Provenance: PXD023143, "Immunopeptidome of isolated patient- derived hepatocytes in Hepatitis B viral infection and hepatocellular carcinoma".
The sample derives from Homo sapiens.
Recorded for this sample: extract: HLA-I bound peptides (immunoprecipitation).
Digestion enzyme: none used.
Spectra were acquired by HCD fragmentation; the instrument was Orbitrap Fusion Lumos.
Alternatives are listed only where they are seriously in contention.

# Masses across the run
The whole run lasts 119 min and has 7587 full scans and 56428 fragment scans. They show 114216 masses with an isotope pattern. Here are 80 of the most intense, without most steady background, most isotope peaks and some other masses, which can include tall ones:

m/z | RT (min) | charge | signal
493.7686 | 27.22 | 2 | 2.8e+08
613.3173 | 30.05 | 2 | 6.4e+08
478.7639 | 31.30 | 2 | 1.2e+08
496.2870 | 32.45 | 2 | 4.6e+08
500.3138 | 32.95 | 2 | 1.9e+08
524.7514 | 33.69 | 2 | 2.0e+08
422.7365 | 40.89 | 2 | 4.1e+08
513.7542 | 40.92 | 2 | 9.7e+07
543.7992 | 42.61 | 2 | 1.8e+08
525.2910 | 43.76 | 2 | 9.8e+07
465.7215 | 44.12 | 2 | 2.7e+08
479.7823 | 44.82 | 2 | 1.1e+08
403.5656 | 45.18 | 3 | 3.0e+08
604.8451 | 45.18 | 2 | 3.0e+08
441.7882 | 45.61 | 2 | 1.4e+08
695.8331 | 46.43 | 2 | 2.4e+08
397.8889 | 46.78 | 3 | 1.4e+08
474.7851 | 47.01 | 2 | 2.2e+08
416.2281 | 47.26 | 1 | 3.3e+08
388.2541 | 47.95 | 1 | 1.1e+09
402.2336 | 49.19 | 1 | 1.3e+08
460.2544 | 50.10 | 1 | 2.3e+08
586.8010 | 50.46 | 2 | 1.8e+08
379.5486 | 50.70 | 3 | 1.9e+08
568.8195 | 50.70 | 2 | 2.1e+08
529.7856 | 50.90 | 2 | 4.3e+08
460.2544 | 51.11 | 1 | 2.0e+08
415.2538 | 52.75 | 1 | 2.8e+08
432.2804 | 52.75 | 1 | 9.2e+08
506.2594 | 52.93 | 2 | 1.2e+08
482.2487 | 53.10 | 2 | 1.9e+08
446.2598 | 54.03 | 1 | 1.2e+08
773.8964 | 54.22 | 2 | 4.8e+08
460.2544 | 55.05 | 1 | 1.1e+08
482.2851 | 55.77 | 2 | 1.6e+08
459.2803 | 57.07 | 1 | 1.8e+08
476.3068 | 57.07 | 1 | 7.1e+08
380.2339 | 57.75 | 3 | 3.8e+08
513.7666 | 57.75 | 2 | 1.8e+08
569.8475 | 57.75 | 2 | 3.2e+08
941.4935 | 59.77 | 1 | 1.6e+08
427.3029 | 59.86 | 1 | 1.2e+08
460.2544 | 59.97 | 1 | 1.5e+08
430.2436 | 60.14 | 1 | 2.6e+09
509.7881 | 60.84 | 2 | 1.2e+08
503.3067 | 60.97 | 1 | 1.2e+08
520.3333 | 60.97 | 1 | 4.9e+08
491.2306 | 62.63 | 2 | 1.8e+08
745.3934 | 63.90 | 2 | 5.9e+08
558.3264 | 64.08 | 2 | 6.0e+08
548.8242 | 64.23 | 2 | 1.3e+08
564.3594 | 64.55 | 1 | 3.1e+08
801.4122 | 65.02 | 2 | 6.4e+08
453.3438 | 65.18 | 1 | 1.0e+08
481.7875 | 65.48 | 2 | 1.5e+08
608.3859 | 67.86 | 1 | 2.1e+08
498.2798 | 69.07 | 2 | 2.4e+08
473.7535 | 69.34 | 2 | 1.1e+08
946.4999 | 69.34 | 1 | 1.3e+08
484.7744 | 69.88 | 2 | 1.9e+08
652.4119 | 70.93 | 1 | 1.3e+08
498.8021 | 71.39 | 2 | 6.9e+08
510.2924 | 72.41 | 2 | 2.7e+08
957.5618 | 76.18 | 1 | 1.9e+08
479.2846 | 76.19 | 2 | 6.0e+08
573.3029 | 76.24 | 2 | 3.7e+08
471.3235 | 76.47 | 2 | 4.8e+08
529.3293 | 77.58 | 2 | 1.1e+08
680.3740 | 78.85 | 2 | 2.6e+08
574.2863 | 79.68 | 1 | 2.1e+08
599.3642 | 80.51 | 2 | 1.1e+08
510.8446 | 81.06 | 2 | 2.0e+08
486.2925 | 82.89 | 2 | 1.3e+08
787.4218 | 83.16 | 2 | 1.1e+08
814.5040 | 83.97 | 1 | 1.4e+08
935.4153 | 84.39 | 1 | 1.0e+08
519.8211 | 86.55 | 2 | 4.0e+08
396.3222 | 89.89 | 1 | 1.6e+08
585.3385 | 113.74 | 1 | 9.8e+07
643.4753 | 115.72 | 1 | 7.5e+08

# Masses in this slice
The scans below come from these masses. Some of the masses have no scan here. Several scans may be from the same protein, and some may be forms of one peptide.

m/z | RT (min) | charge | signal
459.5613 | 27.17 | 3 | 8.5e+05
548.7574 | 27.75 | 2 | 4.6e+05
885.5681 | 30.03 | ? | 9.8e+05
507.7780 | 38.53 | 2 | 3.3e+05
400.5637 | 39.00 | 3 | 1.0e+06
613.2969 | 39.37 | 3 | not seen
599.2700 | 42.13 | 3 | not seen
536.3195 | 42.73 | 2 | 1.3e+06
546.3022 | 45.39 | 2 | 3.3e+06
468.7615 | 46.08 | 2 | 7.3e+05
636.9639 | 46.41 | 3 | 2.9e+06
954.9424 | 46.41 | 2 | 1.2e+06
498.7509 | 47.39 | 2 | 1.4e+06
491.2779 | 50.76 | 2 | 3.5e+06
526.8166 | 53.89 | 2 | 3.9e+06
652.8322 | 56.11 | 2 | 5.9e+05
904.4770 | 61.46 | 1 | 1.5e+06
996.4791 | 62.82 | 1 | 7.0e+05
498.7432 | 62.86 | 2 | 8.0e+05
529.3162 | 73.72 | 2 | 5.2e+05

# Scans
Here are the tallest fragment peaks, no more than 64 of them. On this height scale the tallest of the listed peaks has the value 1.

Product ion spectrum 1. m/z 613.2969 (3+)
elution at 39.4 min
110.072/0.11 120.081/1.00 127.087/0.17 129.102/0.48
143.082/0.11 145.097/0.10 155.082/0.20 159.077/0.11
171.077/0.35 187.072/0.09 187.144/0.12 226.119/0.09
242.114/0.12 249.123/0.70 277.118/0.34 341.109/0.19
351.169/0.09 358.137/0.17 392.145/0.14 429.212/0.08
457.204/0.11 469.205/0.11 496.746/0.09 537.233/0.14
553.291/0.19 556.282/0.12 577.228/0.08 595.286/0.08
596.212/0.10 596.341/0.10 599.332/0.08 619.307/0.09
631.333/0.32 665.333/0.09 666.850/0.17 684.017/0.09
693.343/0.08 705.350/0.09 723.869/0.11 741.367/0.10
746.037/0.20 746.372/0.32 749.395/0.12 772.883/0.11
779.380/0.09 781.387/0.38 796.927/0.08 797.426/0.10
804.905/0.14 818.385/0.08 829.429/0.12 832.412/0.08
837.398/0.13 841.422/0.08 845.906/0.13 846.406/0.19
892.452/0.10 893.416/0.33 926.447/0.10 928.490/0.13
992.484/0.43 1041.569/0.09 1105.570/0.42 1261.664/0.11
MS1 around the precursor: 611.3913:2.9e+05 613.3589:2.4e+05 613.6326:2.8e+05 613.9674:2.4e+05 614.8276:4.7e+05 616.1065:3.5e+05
Assignment: FEDNAGVIVNNKGEM[+15.9949]KG
Certainty: very high
Source protein: Large ribosomal subunit protein uL14 (RPL23, P62829)
Fragment assignments: [(351.169, "y3"), (537.233, "y5"), (665.333, "y6"), (779.380, "y7"), (893.416, "y8"), (992.484, "y9"), (496.746, "y9++"), (1105.570, "y10"), (553.291, "y10++"), (1261.664, "y12"), (631.333, "y12++"), (666.850, "y13++"), (723.869, "y14++"), (781.387, "y15++"), (845.906, "y16++"), (277.118, "b2"), (392.145, "b3"), (577.228, "b5"), (846.406, "b8"), (928.490, "y9-CH4SO"), (1041.569, "y10-CH4SO"), (599.332, "y12-CH4SO++"), (772.883, "y15-NH3++"), (837.398, "y16-NH3++"), (249.123, "a2"), (159.077, "int. GE-CO"), (187.072, "int. GE"), (358.137, "int. DNAG"), (429.212, "int. NKGE"), (120.081, "Imm-F")]

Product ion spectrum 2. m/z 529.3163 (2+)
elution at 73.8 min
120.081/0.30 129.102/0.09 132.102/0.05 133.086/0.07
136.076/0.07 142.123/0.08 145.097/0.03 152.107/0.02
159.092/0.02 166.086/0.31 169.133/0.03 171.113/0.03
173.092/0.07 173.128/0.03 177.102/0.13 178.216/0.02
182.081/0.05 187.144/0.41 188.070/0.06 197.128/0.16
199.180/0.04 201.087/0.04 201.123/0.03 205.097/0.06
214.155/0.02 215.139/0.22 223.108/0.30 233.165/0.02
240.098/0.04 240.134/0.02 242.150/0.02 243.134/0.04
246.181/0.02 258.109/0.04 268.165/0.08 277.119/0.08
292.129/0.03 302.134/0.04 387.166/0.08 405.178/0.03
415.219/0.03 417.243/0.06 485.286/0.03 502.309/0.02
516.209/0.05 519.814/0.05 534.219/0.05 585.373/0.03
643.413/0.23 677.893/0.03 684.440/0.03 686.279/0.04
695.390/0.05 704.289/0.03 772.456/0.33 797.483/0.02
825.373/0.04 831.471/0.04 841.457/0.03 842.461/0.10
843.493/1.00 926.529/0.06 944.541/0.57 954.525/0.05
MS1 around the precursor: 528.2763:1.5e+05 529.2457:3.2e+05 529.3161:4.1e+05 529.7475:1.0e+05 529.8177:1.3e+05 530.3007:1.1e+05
Assignment: ITAEILREL
Certainty: very high
Source protein: Tuberin (TSC2, P49815)
Fragment assignments: [(132.102, "y1"), (417.243, "y3"), (643.413, "y5"), (772.456, "y6"), (843.493, "y7"), (944.541, "y8"), (215.139, "b2"), (415.219, "b4"), (797.483, "b7"), (926.529, "b8"), (243.134, "y2-H2O"), (197.128, "b2-H2O"), (268.165, "b3-H2O"), (187.144, "a2"), (145.097, "int. TA-CO"), (173.092, "int. TA"), (201.087, "int. AE"), (302.134, "int. TAE")]

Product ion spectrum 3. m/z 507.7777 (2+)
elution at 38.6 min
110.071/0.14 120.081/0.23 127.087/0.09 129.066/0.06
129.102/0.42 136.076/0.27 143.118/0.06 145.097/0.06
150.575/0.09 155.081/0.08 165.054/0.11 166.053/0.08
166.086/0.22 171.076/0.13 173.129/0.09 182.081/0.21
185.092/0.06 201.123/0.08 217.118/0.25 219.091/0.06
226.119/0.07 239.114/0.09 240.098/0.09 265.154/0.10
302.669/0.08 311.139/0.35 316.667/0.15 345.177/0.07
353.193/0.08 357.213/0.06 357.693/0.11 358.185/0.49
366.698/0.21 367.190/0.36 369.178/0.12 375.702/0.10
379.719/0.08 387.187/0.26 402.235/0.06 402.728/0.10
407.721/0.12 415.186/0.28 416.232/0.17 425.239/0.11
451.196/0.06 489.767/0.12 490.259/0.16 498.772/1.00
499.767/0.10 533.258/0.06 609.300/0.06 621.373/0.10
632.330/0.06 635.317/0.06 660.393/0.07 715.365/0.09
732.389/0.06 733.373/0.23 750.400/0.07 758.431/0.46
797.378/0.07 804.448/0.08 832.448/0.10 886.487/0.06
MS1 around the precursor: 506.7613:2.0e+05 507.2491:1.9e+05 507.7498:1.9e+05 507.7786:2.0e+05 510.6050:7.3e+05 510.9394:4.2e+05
Assignment: QQHRVTVF
Certainty: very high
Source protein: Long-chain fatty acid transport protein 3 (SLC27A3, Q5K4L6)
Fragment assignments: [(166.086, "y1"), (265.154, "y2"), (621.373, "y5"), (758.431, "y6"), (379.719, "y6++"), (886.487, "y7"), (750.400, "b6"), (375.702, "b6++"), (425.239, "b7++"), (239.114, "b2-H2O"), (240.098, "b2-NH3"), (533.258, "b4-NH3"), (632.330, "b5-NH3"), (316.667, "b5-NH3++"), (732.389, "b6-H2O"), (733.373, "b6-NH3"), (366.698, "b6-H2O++"), (367.190, "b6-NH3++"), (832.448, "b7-NH3"), (416.232, "b7-H2O++"), (498.772, "precursor-H2O++"), (173.129, "int. VT-CO"), (201.123, "int. VT"), (110.071, "Imm-H"), (120.081, "Imm-F")]

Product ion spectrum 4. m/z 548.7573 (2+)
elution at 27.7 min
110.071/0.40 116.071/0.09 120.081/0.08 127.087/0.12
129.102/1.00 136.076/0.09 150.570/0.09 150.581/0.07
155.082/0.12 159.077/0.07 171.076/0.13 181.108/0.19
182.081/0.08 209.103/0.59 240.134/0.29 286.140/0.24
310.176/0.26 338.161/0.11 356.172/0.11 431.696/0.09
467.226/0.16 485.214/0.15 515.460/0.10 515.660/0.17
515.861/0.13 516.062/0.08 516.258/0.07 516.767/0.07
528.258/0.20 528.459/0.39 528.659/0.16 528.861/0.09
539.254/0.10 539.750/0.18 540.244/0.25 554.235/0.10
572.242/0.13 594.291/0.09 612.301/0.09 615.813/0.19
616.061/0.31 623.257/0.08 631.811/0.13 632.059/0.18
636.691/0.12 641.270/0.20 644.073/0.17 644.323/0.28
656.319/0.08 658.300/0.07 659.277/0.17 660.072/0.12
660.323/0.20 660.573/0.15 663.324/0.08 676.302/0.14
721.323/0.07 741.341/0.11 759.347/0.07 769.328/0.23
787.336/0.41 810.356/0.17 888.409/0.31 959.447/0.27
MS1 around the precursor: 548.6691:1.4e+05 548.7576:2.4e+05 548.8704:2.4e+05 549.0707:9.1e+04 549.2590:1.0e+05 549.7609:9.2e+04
Assignment: HAFESSQKY
Certainty: very high
Source protein: Protein yippee-like 2 (YPEL2, Q96QA6) (or a close relative)
Fragment assignments: [(182.081, "y1"), (310.176, "y2"), (612.301, "y5"), (741.341, "y6"), (888.409, "y7"), (959.447, "y8"), (209.103, "b2"), (356.172, "b3"), (485.214, "b4"), (572.242, "b5"), (659.277, "b6"), (787.336, "b7"), (594.291, "y5-H2O"), (338.161, "b3-H2O"), (554.235, "b5-H2O"), (641.270, "b6-H2O"), (769.328, "b7-H2O"), (181.108, "a2"), (759.347, "a7"), (539.750, "precursor-H2O++"), (540.244, "precursor-NH3++"), (110.071, "Imm-H"), (120.081, "Imm-F"), (136.076, "Imm-Y")]

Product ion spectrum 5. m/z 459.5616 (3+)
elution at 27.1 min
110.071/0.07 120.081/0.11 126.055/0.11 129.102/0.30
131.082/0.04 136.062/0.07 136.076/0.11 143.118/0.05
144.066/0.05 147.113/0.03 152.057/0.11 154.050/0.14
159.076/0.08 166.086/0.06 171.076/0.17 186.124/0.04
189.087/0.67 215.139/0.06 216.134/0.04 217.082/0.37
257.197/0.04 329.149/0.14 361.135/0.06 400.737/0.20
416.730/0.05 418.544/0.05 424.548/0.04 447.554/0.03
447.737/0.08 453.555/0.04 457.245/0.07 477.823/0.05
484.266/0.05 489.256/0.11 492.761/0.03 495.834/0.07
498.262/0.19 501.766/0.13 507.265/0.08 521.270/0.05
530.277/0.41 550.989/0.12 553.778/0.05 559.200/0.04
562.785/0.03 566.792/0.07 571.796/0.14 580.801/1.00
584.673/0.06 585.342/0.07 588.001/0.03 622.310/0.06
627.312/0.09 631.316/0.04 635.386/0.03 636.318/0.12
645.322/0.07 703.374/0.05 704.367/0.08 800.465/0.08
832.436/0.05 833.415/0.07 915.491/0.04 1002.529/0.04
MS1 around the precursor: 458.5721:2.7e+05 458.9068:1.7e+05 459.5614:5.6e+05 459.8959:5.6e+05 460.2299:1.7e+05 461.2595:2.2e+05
Assignment: SETGSDSKKKYF
Certainty: very high
Source protein: Protocadherin-1 (PCDH1, Q08174)
Fragment assignments: [(166.086, "y1"), (329.149, "y2"), (457.245, "y3"), (585.342, "y4"), (800.465, "y6"), (400.737, "y6++"), (915.491, "y7"), (1002.529, "y8"), (501.766, "y8++"), (530.277, "y9++"), (580.801, "y10++"), (645.322, "y11++"), (217.082, "b2"), (492.761, "y8-H2O++"), (521.270, "y9-H2O++"), (571.796, "y10-H2O++"), (636.318, "y11-H2O++"), (559.200, "b6-H2O"), (189.087, "a2"), (453.555, "precursor-H2O+++"), (131.082, "int. TG-CO"), (159.076, "int. TG"), (216.134, "int. SK"), (257.197, "int. KK"), (361.135, "int. TGSD"), (120.081, "Imm-F"), (136.076, "Imm-Y")]

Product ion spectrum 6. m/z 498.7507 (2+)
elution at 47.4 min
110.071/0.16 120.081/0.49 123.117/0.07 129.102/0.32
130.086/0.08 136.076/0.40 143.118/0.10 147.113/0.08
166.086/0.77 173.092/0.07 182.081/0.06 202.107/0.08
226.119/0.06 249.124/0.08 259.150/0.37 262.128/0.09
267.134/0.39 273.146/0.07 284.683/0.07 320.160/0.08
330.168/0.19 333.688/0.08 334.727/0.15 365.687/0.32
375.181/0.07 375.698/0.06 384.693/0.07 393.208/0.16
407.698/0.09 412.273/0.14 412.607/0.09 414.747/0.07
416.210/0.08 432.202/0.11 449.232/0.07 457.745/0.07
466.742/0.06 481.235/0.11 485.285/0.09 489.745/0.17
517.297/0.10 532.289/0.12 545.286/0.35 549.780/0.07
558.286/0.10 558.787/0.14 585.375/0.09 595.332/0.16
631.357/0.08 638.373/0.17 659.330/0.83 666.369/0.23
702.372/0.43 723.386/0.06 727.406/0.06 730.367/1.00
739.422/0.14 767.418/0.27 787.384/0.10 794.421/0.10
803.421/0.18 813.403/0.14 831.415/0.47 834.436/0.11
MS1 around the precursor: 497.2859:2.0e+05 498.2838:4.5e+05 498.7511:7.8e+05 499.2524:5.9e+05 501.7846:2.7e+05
Assignment: RAM[+15.9949]GINATF
Certainty: very high
Source protein: Organic anion transporter 7 (SLC22A9, Q8IVM8)
Fragment assignments: [(166.086, "y1"), (267.134, "y2"), (375.181, "b3"), (432.202, "b4"), (545.286, "b5"), (273.146, "b5++"), (659.330, "b6"), (330.168, "b6++"), (730.367, "b7"), (365.687, "b7++"), (831.415, "b8"), (416.210, "b8++"), (249.124, "y2-H2O"), (320.160, "y3-H2O"), (595.332, "b6-CH4SO"), (666.369, "b7-CH4SO"), (767.418, "b8-CH4SO"), (813.403, "b8-H2O"), (407.698, "b8-NH3++"), (702.372, "a7"), (803.421, "a8"), (489.745, "precursor-H2O++"), (173.092, "int. AT"), (120.081, "Imm-F")]

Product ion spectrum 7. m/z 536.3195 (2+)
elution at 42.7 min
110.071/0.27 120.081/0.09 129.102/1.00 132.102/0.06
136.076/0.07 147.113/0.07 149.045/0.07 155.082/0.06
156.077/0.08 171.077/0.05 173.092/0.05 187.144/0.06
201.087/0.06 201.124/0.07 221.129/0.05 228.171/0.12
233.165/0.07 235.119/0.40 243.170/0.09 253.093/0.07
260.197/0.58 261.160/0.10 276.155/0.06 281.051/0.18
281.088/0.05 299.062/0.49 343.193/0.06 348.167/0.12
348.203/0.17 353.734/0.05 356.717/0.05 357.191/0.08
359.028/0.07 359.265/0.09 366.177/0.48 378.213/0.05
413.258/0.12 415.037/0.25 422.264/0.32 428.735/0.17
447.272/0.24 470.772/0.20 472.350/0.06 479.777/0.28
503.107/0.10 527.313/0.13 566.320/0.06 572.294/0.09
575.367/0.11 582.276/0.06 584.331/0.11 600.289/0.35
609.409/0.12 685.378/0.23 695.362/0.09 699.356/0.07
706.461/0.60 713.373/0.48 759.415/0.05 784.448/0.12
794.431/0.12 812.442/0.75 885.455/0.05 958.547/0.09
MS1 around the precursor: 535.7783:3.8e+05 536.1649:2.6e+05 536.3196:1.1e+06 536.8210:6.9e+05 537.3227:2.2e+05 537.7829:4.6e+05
Assignment: LDHPHIVKL
Certainty: very high
Source protein: Protein-tyrosine kinase 2-beta (PTK2B, Q14289)
Fragment assignments: [(132.102, "y1"), (260.197, "y2"), (359.265, "y3"), (472.350, "y4"), (609.409, "y5"), (706.461, "y6"), (353.734, "y6++"), (422.264, "y7++"), (958.547, "y8"), (479.777, "y8++"), (366.177, "b3"), (600.289, "b5"), (713.373, "b6"), (357.191, "b6++"), (812.442, "b7"), (470.772, "b8++"), (243.170, "y2-NH3"), (348.167, "b3-H2O"), (582.276, "b5-H2O"), (695.362, "b6-H2O"), (794.431, "b7-H2O"), (201.124, "a2"), (572.294, "a5"), (685.378, "a6"), (784.448, "a7"), (527.313, "precursor-H2O++"), (228.171, "int. VK"), (235.119, "int. HP"), (253.093, "int. DH"), (348.203, "int. PHI"), (447.272, "int. PHIV"), (575.367, "int. PHIVK"), (110.071, "Imm-H")]

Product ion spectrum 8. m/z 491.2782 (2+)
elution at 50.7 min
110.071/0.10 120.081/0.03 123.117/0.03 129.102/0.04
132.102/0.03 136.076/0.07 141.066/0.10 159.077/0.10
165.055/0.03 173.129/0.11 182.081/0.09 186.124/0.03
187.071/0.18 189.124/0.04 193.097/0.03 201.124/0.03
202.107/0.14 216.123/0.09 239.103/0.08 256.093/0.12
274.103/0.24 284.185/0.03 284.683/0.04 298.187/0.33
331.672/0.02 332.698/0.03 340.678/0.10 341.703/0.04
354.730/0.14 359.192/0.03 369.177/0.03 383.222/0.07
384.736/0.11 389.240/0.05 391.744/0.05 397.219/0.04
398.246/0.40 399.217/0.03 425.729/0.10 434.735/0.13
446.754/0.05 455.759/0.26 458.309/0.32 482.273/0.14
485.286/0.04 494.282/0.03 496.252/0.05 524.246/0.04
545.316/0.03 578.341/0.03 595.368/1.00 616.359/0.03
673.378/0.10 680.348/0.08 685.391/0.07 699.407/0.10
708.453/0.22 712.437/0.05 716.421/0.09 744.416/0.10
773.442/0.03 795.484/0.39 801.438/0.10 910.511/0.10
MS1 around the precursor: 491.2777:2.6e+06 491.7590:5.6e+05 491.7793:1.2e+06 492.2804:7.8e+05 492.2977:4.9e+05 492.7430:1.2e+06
Assignment: ADSLHRLGL
Certainty: very high
Source protein: Tuberin (TSC2, P49815)
Fragment assignments: [(132.102, "y1"), (189.124, "y2"), (458.309, "y4"), (595.368, "y5"), (298.187, "y5++"), (708.453, "y6"), (354.730, "y6++"), (795.484, "y7"), (398.246, "y7++"), (910.511, "y8"), (455.759, "y8++"), (187.071, "b2"), (274.103, "b3"), (524.246, "b5"), (680.348, "b6"), (340.678, "b6++"), (397.219, "b7++"), (425.729, "b8++"), (578.341, "y5-NH3"), (389.240, "y7-H2O++"), (446.754, "y8-H2O++"), (256.093, "b3-H2O"), (369.177, "b4-H2O"), (331.672, "b6-H2O++"), (159.077, "a2"), (496.252, "a5"), (482.273, "precursor-H2O++"), (173.129, "int. SL-CO"), (201.124, "int. SL"), (494.282, "int. SLHR"), (110.071, "Imm-H")]

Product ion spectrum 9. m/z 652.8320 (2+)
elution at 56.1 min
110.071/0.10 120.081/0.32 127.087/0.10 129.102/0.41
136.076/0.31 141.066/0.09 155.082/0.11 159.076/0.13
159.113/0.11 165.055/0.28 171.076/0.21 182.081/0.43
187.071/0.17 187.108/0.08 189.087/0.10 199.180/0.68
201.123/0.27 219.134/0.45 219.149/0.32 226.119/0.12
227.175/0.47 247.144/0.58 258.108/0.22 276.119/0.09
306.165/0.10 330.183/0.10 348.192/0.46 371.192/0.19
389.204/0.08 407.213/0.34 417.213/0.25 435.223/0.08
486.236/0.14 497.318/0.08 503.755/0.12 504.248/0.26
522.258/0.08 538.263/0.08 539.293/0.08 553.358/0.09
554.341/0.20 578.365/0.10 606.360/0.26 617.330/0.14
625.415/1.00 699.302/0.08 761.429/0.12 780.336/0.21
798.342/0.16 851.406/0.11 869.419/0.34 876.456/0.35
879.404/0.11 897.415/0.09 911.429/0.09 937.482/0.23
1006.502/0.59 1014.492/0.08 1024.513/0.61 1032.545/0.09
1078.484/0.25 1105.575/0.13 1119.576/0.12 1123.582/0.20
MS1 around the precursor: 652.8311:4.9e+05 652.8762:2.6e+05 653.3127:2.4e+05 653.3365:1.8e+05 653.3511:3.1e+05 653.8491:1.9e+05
Assignment: LLIEHPSM[+15.9949]SVY
Certainty: very high
Source protein: Tumor protein p53-inducible nuclear protein 1 (TP53INP1, Q96A56) (or a close relative)
Fragment assignments: [(182.081, "y1"), (699.302, "y6"), (1078.484, "y9"), (227.175, "b2"), (606.360, "b5"), (937.482, "b8"), (1024.513, "b9"), (1123.582, "b10"), (1014.492, "y9-CH4SO"), (1006.502, "b9-H2O"), (503.755, "b9-H2O++"), (1105.575, "b10-H2O"), (199.180, "a2"), (578.365, "a5"), (110.071, "Imm-H"), (136.076, "Imm-Y")]

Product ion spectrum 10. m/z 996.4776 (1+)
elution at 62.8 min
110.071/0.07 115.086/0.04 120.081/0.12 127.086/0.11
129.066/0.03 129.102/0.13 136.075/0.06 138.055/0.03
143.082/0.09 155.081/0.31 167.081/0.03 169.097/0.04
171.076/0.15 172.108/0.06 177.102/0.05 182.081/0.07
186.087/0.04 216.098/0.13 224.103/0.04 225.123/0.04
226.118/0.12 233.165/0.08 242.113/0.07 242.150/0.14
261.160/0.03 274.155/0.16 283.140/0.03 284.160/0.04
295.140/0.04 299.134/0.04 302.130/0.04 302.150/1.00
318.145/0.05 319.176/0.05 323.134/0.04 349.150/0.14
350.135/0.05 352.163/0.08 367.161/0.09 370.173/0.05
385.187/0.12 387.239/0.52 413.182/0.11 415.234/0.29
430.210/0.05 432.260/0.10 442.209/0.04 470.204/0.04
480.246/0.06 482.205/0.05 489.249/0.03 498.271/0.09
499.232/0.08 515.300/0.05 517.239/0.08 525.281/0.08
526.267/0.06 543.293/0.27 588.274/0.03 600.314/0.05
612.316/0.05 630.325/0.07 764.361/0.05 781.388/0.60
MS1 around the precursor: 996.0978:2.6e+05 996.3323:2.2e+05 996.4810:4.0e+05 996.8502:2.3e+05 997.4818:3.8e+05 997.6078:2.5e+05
Assignment: SQPGFIQGY
Certainty: very high
Source protein: Oncostatin-M-specific receptor subunit beta (OSMR, Q99650)
Fragment assignments: [(182.081, "y1"), (367.161, "y3"), (480.246, "y4"), (781.388, "y7"), (216.098, "b2"), (370.173, "b4"), (517.239, "b5"), (630.325, "b6"), (349.150, "y3-H2O"), (764.361, "y7-NH3"), (352.163, "b4-H2O"), (499.232, "b5-H2O"), (612.316, "b6-H2O"), (489.249, "a5"), (283.140, "int. QPG"), (302.150, "int. PGF"), (415.234, "int. PGFI"), (430.210, "int. QPGF"), (543.293, "int. PGFIQ"), (600.314, "int. PGFIQG"), (120.081, "Imm-F"), (136.075, "Imm-Y")]

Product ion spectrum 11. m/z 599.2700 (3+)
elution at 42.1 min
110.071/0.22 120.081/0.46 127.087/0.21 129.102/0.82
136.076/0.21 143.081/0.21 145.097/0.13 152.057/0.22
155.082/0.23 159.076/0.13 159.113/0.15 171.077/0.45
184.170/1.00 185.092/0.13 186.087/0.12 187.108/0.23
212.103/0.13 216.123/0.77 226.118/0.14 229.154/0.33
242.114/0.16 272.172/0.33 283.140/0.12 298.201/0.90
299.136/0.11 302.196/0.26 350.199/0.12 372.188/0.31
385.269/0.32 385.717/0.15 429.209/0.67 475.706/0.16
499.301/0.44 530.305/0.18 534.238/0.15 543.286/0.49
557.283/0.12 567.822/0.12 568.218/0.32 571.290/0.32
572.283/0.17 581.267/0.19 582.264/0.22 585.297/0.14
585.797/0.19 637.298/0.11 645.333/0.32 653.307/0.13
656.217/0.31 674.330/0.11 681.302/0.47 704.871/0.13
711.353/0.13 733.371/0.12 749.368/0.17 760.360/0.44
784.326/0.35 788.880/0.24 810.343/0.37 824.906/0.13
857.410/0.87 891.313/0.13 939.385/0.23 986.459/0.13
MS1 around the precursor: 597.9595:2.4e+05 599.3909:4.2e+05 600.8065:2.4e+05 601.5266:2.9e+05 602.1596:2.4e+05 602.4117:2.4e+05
Assignment: M[+15.9949]HPDALEEPDDQNRI
Certainty: very high
Source protein: Low affinity immunoglobulin gamma Fc region receptor II-b (FCGR2B, P31994)
Fragment assignments: [(530.305, "y4"), (645.333, "y5"), (760.360, "y6"), (857.410, "y7"), (429.209, "y7++"), (986.459, "y8"), (568.218, "b5"), (681.302, "b6"), (810.343, "b7"), (939.385, "b8"), (653.307, "a6"), (110.071, "Imm-H")]

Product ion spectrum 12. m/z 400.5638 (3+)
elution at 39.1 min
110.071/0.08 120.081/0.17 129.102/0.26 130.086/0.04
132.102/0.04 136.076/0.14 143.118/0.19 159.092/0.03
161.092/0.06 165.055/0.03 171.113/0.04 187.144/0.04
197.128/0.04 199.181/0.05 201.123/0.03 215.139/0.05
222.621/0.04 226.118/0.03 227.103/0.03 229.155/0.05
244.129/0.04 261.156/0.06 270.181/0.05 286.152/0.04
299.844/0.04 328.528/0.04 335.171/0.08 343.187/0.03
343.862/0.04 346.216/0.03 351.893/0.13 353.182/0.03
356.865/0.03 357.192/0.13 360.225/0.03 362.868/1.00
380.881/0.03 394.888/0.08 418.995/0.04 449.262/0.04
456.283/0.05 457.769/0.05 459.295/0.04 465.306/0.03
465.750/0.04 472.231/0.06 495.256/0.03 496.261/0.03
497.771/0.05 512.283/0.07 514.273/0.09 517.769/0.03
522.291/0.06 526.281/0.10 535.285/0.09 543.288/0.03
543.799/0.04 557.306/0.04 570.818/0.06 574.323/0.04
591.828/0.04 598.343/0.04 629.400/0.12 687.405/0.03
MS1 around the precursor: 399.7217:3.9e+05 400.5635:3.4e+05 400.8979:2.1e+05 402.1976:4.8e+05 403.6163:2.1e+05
Assignment: REWLRRNGL
Certainty: high
Source protein: Copper-transporting ATPase 2 (ATP7B, P35670)
Fragment assignments: [(132.102, "y1"), (457.769, "y7++"), (522.291, "y8++"), (286.152, "b2"), (472.231, "b3"), (449.262, "b6++"), (171.113, "y2-H2O"), (598.343, "y5-NH3"), (497.771, "b7-NH3++"), (526.281, "b8-NH3++"), (394.888, "precursor-NH3+++"), (159.092, "Imm-W")]

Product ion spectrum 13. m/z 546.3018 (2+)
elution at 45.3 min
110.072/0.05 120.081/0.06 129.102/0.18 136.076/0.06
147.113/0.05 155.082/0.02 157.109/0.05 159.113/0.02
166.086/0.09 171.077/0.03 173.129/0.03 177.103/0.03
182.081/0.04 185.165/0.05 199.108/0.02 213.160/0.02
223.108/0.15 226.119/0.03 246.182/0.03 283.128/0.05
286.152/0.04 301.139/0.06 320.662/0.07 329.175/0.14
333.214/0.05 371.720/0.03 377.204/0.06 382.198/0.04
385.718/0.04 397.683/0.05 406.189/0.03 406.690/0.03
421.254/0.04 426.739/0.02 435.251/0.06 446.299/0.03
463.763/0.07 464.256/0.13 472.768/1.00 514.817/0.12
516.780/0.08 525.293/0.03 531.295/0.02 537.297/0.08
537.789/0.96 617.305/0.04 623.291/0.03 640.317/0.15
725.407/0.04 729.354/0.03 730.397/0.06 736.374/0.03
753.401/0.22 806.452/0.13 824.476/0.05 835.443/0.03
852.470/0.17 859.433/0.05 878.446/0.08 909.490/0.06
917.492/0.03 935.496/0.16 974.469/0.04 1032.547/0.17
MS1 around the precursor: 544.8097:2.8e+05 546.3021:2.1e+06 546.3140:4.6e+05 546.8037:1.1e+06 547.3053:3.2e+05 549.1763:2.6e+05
Assignment: RESQRLVGF
Certainty: very high
Source protein: H(+)/Cl(-) exchange transporter 5 (CLCN5, P51795)
Fragment assignments: [(166.086, "y1"), (223.108, "y2"), (806.452, "y7"), (935.496, "y8"), (286.152, "b2"), (329.175, "b5++"), (385.718, "b6++"), (435.251, "b7++"), (463.763, "b8++"), (917.492, "y8-H2O"), (640.317, "b5-NH3"), (320.662, "b5-NH3++"), (753.401, "b6-NH3"), (377.204, "b6-NH3++"), (852.470, "b7-NH3"), (426.739, "b7-NH3++"), (909.490, "b8-NH3"), (537.297, "precursor-H2O++"), (537.789, "precursor-NH3++"), (185.165, "int. LV-CO"), (213.160, "int. LV"), (120.081, "Imm-F")]

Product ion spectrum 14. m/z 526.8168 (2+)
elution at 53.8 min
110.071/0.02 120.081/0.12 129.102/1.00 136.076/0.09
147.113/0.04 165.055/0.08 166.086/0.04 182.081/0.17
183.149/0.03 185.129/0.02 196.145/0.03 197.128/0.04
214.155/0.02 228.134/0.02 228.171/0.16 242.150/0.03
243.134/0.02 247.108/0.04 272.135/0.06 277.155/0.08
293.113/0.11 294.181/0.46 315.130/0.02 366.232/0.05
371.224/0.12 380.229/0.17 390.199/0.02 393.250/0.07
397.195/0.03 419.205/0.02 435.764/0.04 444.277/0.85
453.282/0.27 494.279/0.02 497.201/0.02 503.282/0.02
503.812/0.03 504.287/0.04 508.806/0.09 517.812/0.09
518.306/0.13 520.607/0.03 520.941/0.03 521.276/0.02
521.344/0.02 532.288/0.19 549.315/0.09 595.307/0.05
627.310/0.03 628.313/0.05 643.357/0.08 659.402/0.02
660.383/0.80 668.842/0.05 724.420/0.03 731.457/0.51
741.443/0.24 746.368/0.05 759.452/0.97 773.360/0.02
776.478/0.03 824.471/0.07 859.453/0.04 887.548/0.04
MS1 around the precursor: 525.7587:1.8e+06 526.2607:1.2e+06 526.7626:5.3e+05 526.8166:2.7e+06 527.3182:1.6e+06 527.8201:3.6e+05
Assignment: RDFLKVKF
Certainty: very high
Source protein: Torsin-1A-interacting protein 1 (TOR1AIP1, Q5JTV8)
Fragment assignments: [(166.086, "y1"), (294.181, "y2"), (393.250, "y3"), (521.344, "y4"), (272.135, "b2"), (419.205, "b3"), (532.288, "b4"), (660.383, "b5"), (759.452, "b6"), (380.229, "b6++"), (887.548, "b7"), (444.277, "b7++"), (277.155, "y2-NH3"), (643.357, "b5-NH3"), (741.443, "b6-H2O"), (371.224, "b6-H2O++"), (435.764, "b7-NH3++"), (731.457, "a6"), (517.812, "precursor-H2O++"), (518.306, "precursor-NH3++"), (228.171, "int. KV"), (120.081, "Imm-F")]

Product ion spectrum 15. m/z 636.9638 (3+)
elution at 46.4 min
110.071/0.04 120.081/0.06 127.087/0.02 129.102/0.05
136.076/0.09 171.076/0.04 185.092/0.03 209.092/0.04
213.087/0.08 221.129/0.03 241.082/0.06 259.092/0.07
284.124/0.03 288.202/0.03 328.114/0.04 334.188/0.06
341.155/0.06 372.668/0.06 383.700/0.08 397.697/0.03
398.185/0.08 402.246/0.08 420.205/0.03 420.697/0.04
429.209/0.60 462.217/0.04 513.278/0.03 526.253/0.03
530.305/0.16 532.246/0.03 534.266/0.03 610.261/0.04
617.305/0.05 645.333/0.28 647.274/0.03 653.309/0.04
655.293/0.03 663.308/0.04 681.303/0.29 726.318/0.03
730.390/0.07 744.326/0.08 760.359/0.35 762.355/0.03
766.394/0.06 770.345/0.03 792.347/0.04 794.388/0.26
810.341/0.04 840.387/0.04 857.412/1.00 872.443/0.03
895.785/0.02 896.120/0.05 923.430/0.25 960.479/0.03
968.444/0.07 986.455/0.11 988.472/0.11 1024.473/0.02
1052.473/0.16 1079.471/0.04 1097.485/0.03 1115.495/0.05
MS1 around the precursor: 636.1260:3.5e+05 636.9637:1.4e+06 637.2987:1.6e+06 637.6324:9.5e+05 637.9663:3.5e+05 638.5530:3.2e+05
Compared with scan 11, this peptide measures about 113.08 Da heavier. Shared peaks include that scan's y4, y5, y6, y7, y7++ and y8. Shifted by that mass: scan 11's b5 to 681.303 (b6 here), b6 to 794.388 (b7 here), b7 to 923.430 (b8 here), b8 to 1052.473 (b9 here).
Assignment: LM[+15.9949]HPDALEEPDDQNRI
Certainty: very high
Source protein: Low affinity immunoglobulin gamma Fc region receptor II-b (FCGR2B, P31994)
Fragment assignments: [(288.202, "y2"), (402.246, "y3"), (530.305, "y4"), (645.333, "y5"), (760.359, "y6"), (857.412, "y7"), (429.209, "y7++"), (986.455, "y8"), (1115.495, "y9"), (398.185, "b3"), (610.261, "b5"), (681.303, "b6"), (341.155, "b6++"), (794.388, "b7"), (397.697, "b7++"), (923.430, "b8"), (462.217, "b8++"), (1052.473, "b9"), (513.278, "y4-NH3"), (840.387, "y7-NH3"), (420.205, "y7-H2O++"), (420.697, "y7-NH3++"), (968.444, "y8-H2O"), (1097.485, "y9-H2O"), (334.188, "b3-CH4SO"), (617.305, "b6-CH4SO"), (730.390, "b7-CH4SO"), (988.472, "b9-CH4SO"), (653.309, "a6"), (766.394, "a7"), (1024.473, "a9"), (185.092, "int. PD-CO"), (213.087, "int. PD"), (241.082, "int. EE-H2O"), (259.092, "int. EE"), (284.124, "int. PDA"), (328.114, "int. PDD"), (526.253, "int. PDALE"), (655.293, "int. PDALEE"), (726.318, "int. PDDQNR"), (110.071, "Imm-H")]

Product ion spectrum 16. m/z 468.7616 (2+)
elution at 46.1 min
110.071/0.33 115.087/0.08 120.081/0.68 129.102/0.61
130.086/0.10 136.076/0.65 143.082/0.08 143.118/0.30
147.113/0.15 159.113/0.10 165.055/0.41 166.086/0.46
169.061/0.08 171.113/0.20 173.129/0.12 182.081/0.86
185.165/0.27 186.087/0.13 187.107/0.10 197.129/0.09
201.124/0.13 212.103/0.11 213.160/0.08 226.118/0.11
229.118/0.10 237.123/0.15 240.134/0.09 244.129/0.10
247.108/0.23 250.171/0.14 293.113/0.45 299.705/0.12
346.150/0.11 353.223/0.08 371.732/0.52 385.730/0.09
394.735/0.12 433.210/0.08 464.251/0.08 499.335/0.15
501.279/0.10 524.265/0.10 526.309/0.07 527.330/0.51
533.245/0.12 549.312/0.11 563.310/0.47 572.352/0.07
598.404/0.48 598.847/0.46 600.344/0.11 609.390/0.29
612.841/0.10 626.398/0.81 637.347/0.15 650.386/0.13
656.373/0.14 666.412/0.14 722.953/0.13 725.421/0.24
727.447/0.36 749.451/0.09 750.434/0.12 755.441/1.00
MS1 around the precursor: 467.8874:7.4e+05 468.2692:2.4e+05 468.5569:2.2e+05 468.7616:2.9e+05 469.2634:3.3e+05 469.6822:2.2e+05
Assignment: VARSIVEY
Certainty: very high
Source protein: Endonuclease/exonuclease/phosphatase family domain-containing protein 1 (EEPD1, Q7L9B9)
Fragment assignments: [(182.081, "y1"), (171.113, "b2"), (527.330, "b5"), (626.398, "b6"), (755.441, "b7"), (293.113, "y2-H2O"), (143.118, "a2"), (499.335, "a5"), (598.404, "a6"), (727.447, "a7"), (136.076, "Imm-Y")]

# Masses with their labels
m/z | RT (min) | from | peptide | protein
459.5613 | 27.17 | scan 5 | SETGSDSKKKYF | PCDH1
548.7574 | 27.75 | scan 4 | HAFESSQKY | YPEL2 (or a close relative)
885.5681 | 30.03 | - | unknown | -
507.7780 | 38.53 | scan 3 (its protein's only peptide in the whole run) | QQHRVTVF | SLC27A3 (rests on one peptide)
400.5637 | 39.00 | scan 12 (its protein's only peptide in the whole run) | REWLRRNGL | ATP7B (rests on one peptide)
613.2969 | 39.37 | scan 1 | FEDNAGVIVNNKGEM[+15.9949]KG | RPL23
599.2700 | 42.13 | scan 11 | M[+15.9949]HPDALEEPDDQNRI | FCGR2B
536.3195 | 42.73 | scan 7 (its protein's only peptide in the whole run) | LDHPHIVKL | PTK2B (rests on one peptide)
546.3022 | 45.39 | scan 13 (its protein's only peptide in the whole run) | RESQRLVGF | CLCN5 (rests on one peptide)
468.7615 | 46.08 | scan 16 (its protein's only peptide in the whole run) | VARSIVEY | EEPD1 (rests on one peptide)
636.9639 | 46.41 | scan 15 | LM[+15.9949]HPDALEEPDDQNRI | FCGR2B
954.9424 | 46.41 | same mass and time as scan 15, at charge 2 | LM[+15.9949]HPDALEEPDDQNRI | FCGR2B
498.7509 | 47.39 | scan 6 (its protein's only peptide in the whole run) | RAM[+15.9949]GINATF | SLC22A9 (rests on one peptide)
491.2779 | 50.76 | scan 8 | ADSLHRLGL | TSC2
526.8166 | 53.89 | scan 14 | RDFLKVKF | TOR1AIP1
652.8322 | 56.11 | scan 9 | LLIEHPSM[+15.9949]SVY | TP53INP1 (or a close relative)
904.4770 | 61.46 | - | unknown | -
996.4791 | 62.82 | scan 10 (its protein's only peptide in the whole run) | SQPGFIQGY | OSMR (rests on one peptide)
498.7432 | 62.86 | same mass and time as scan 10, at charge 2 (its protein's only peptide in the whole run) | SQPGFIQGY | OSMR (rests on one peptide)
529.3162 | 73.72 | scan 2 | ITAEILREL | TSC2

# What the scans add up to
- Scans 2 and 8: 2 peptides of Tuberin (TSC2, P49815). These scans cover residues 40-48 and 623-631 of its 1807 residues.
- Scans 11 and 15: 2 peptides of Low affinity immunoglobulin gamma Fc region receptor II-b (FCGR2B, P31994). These scans cover residues 295-310 of its 310 residues.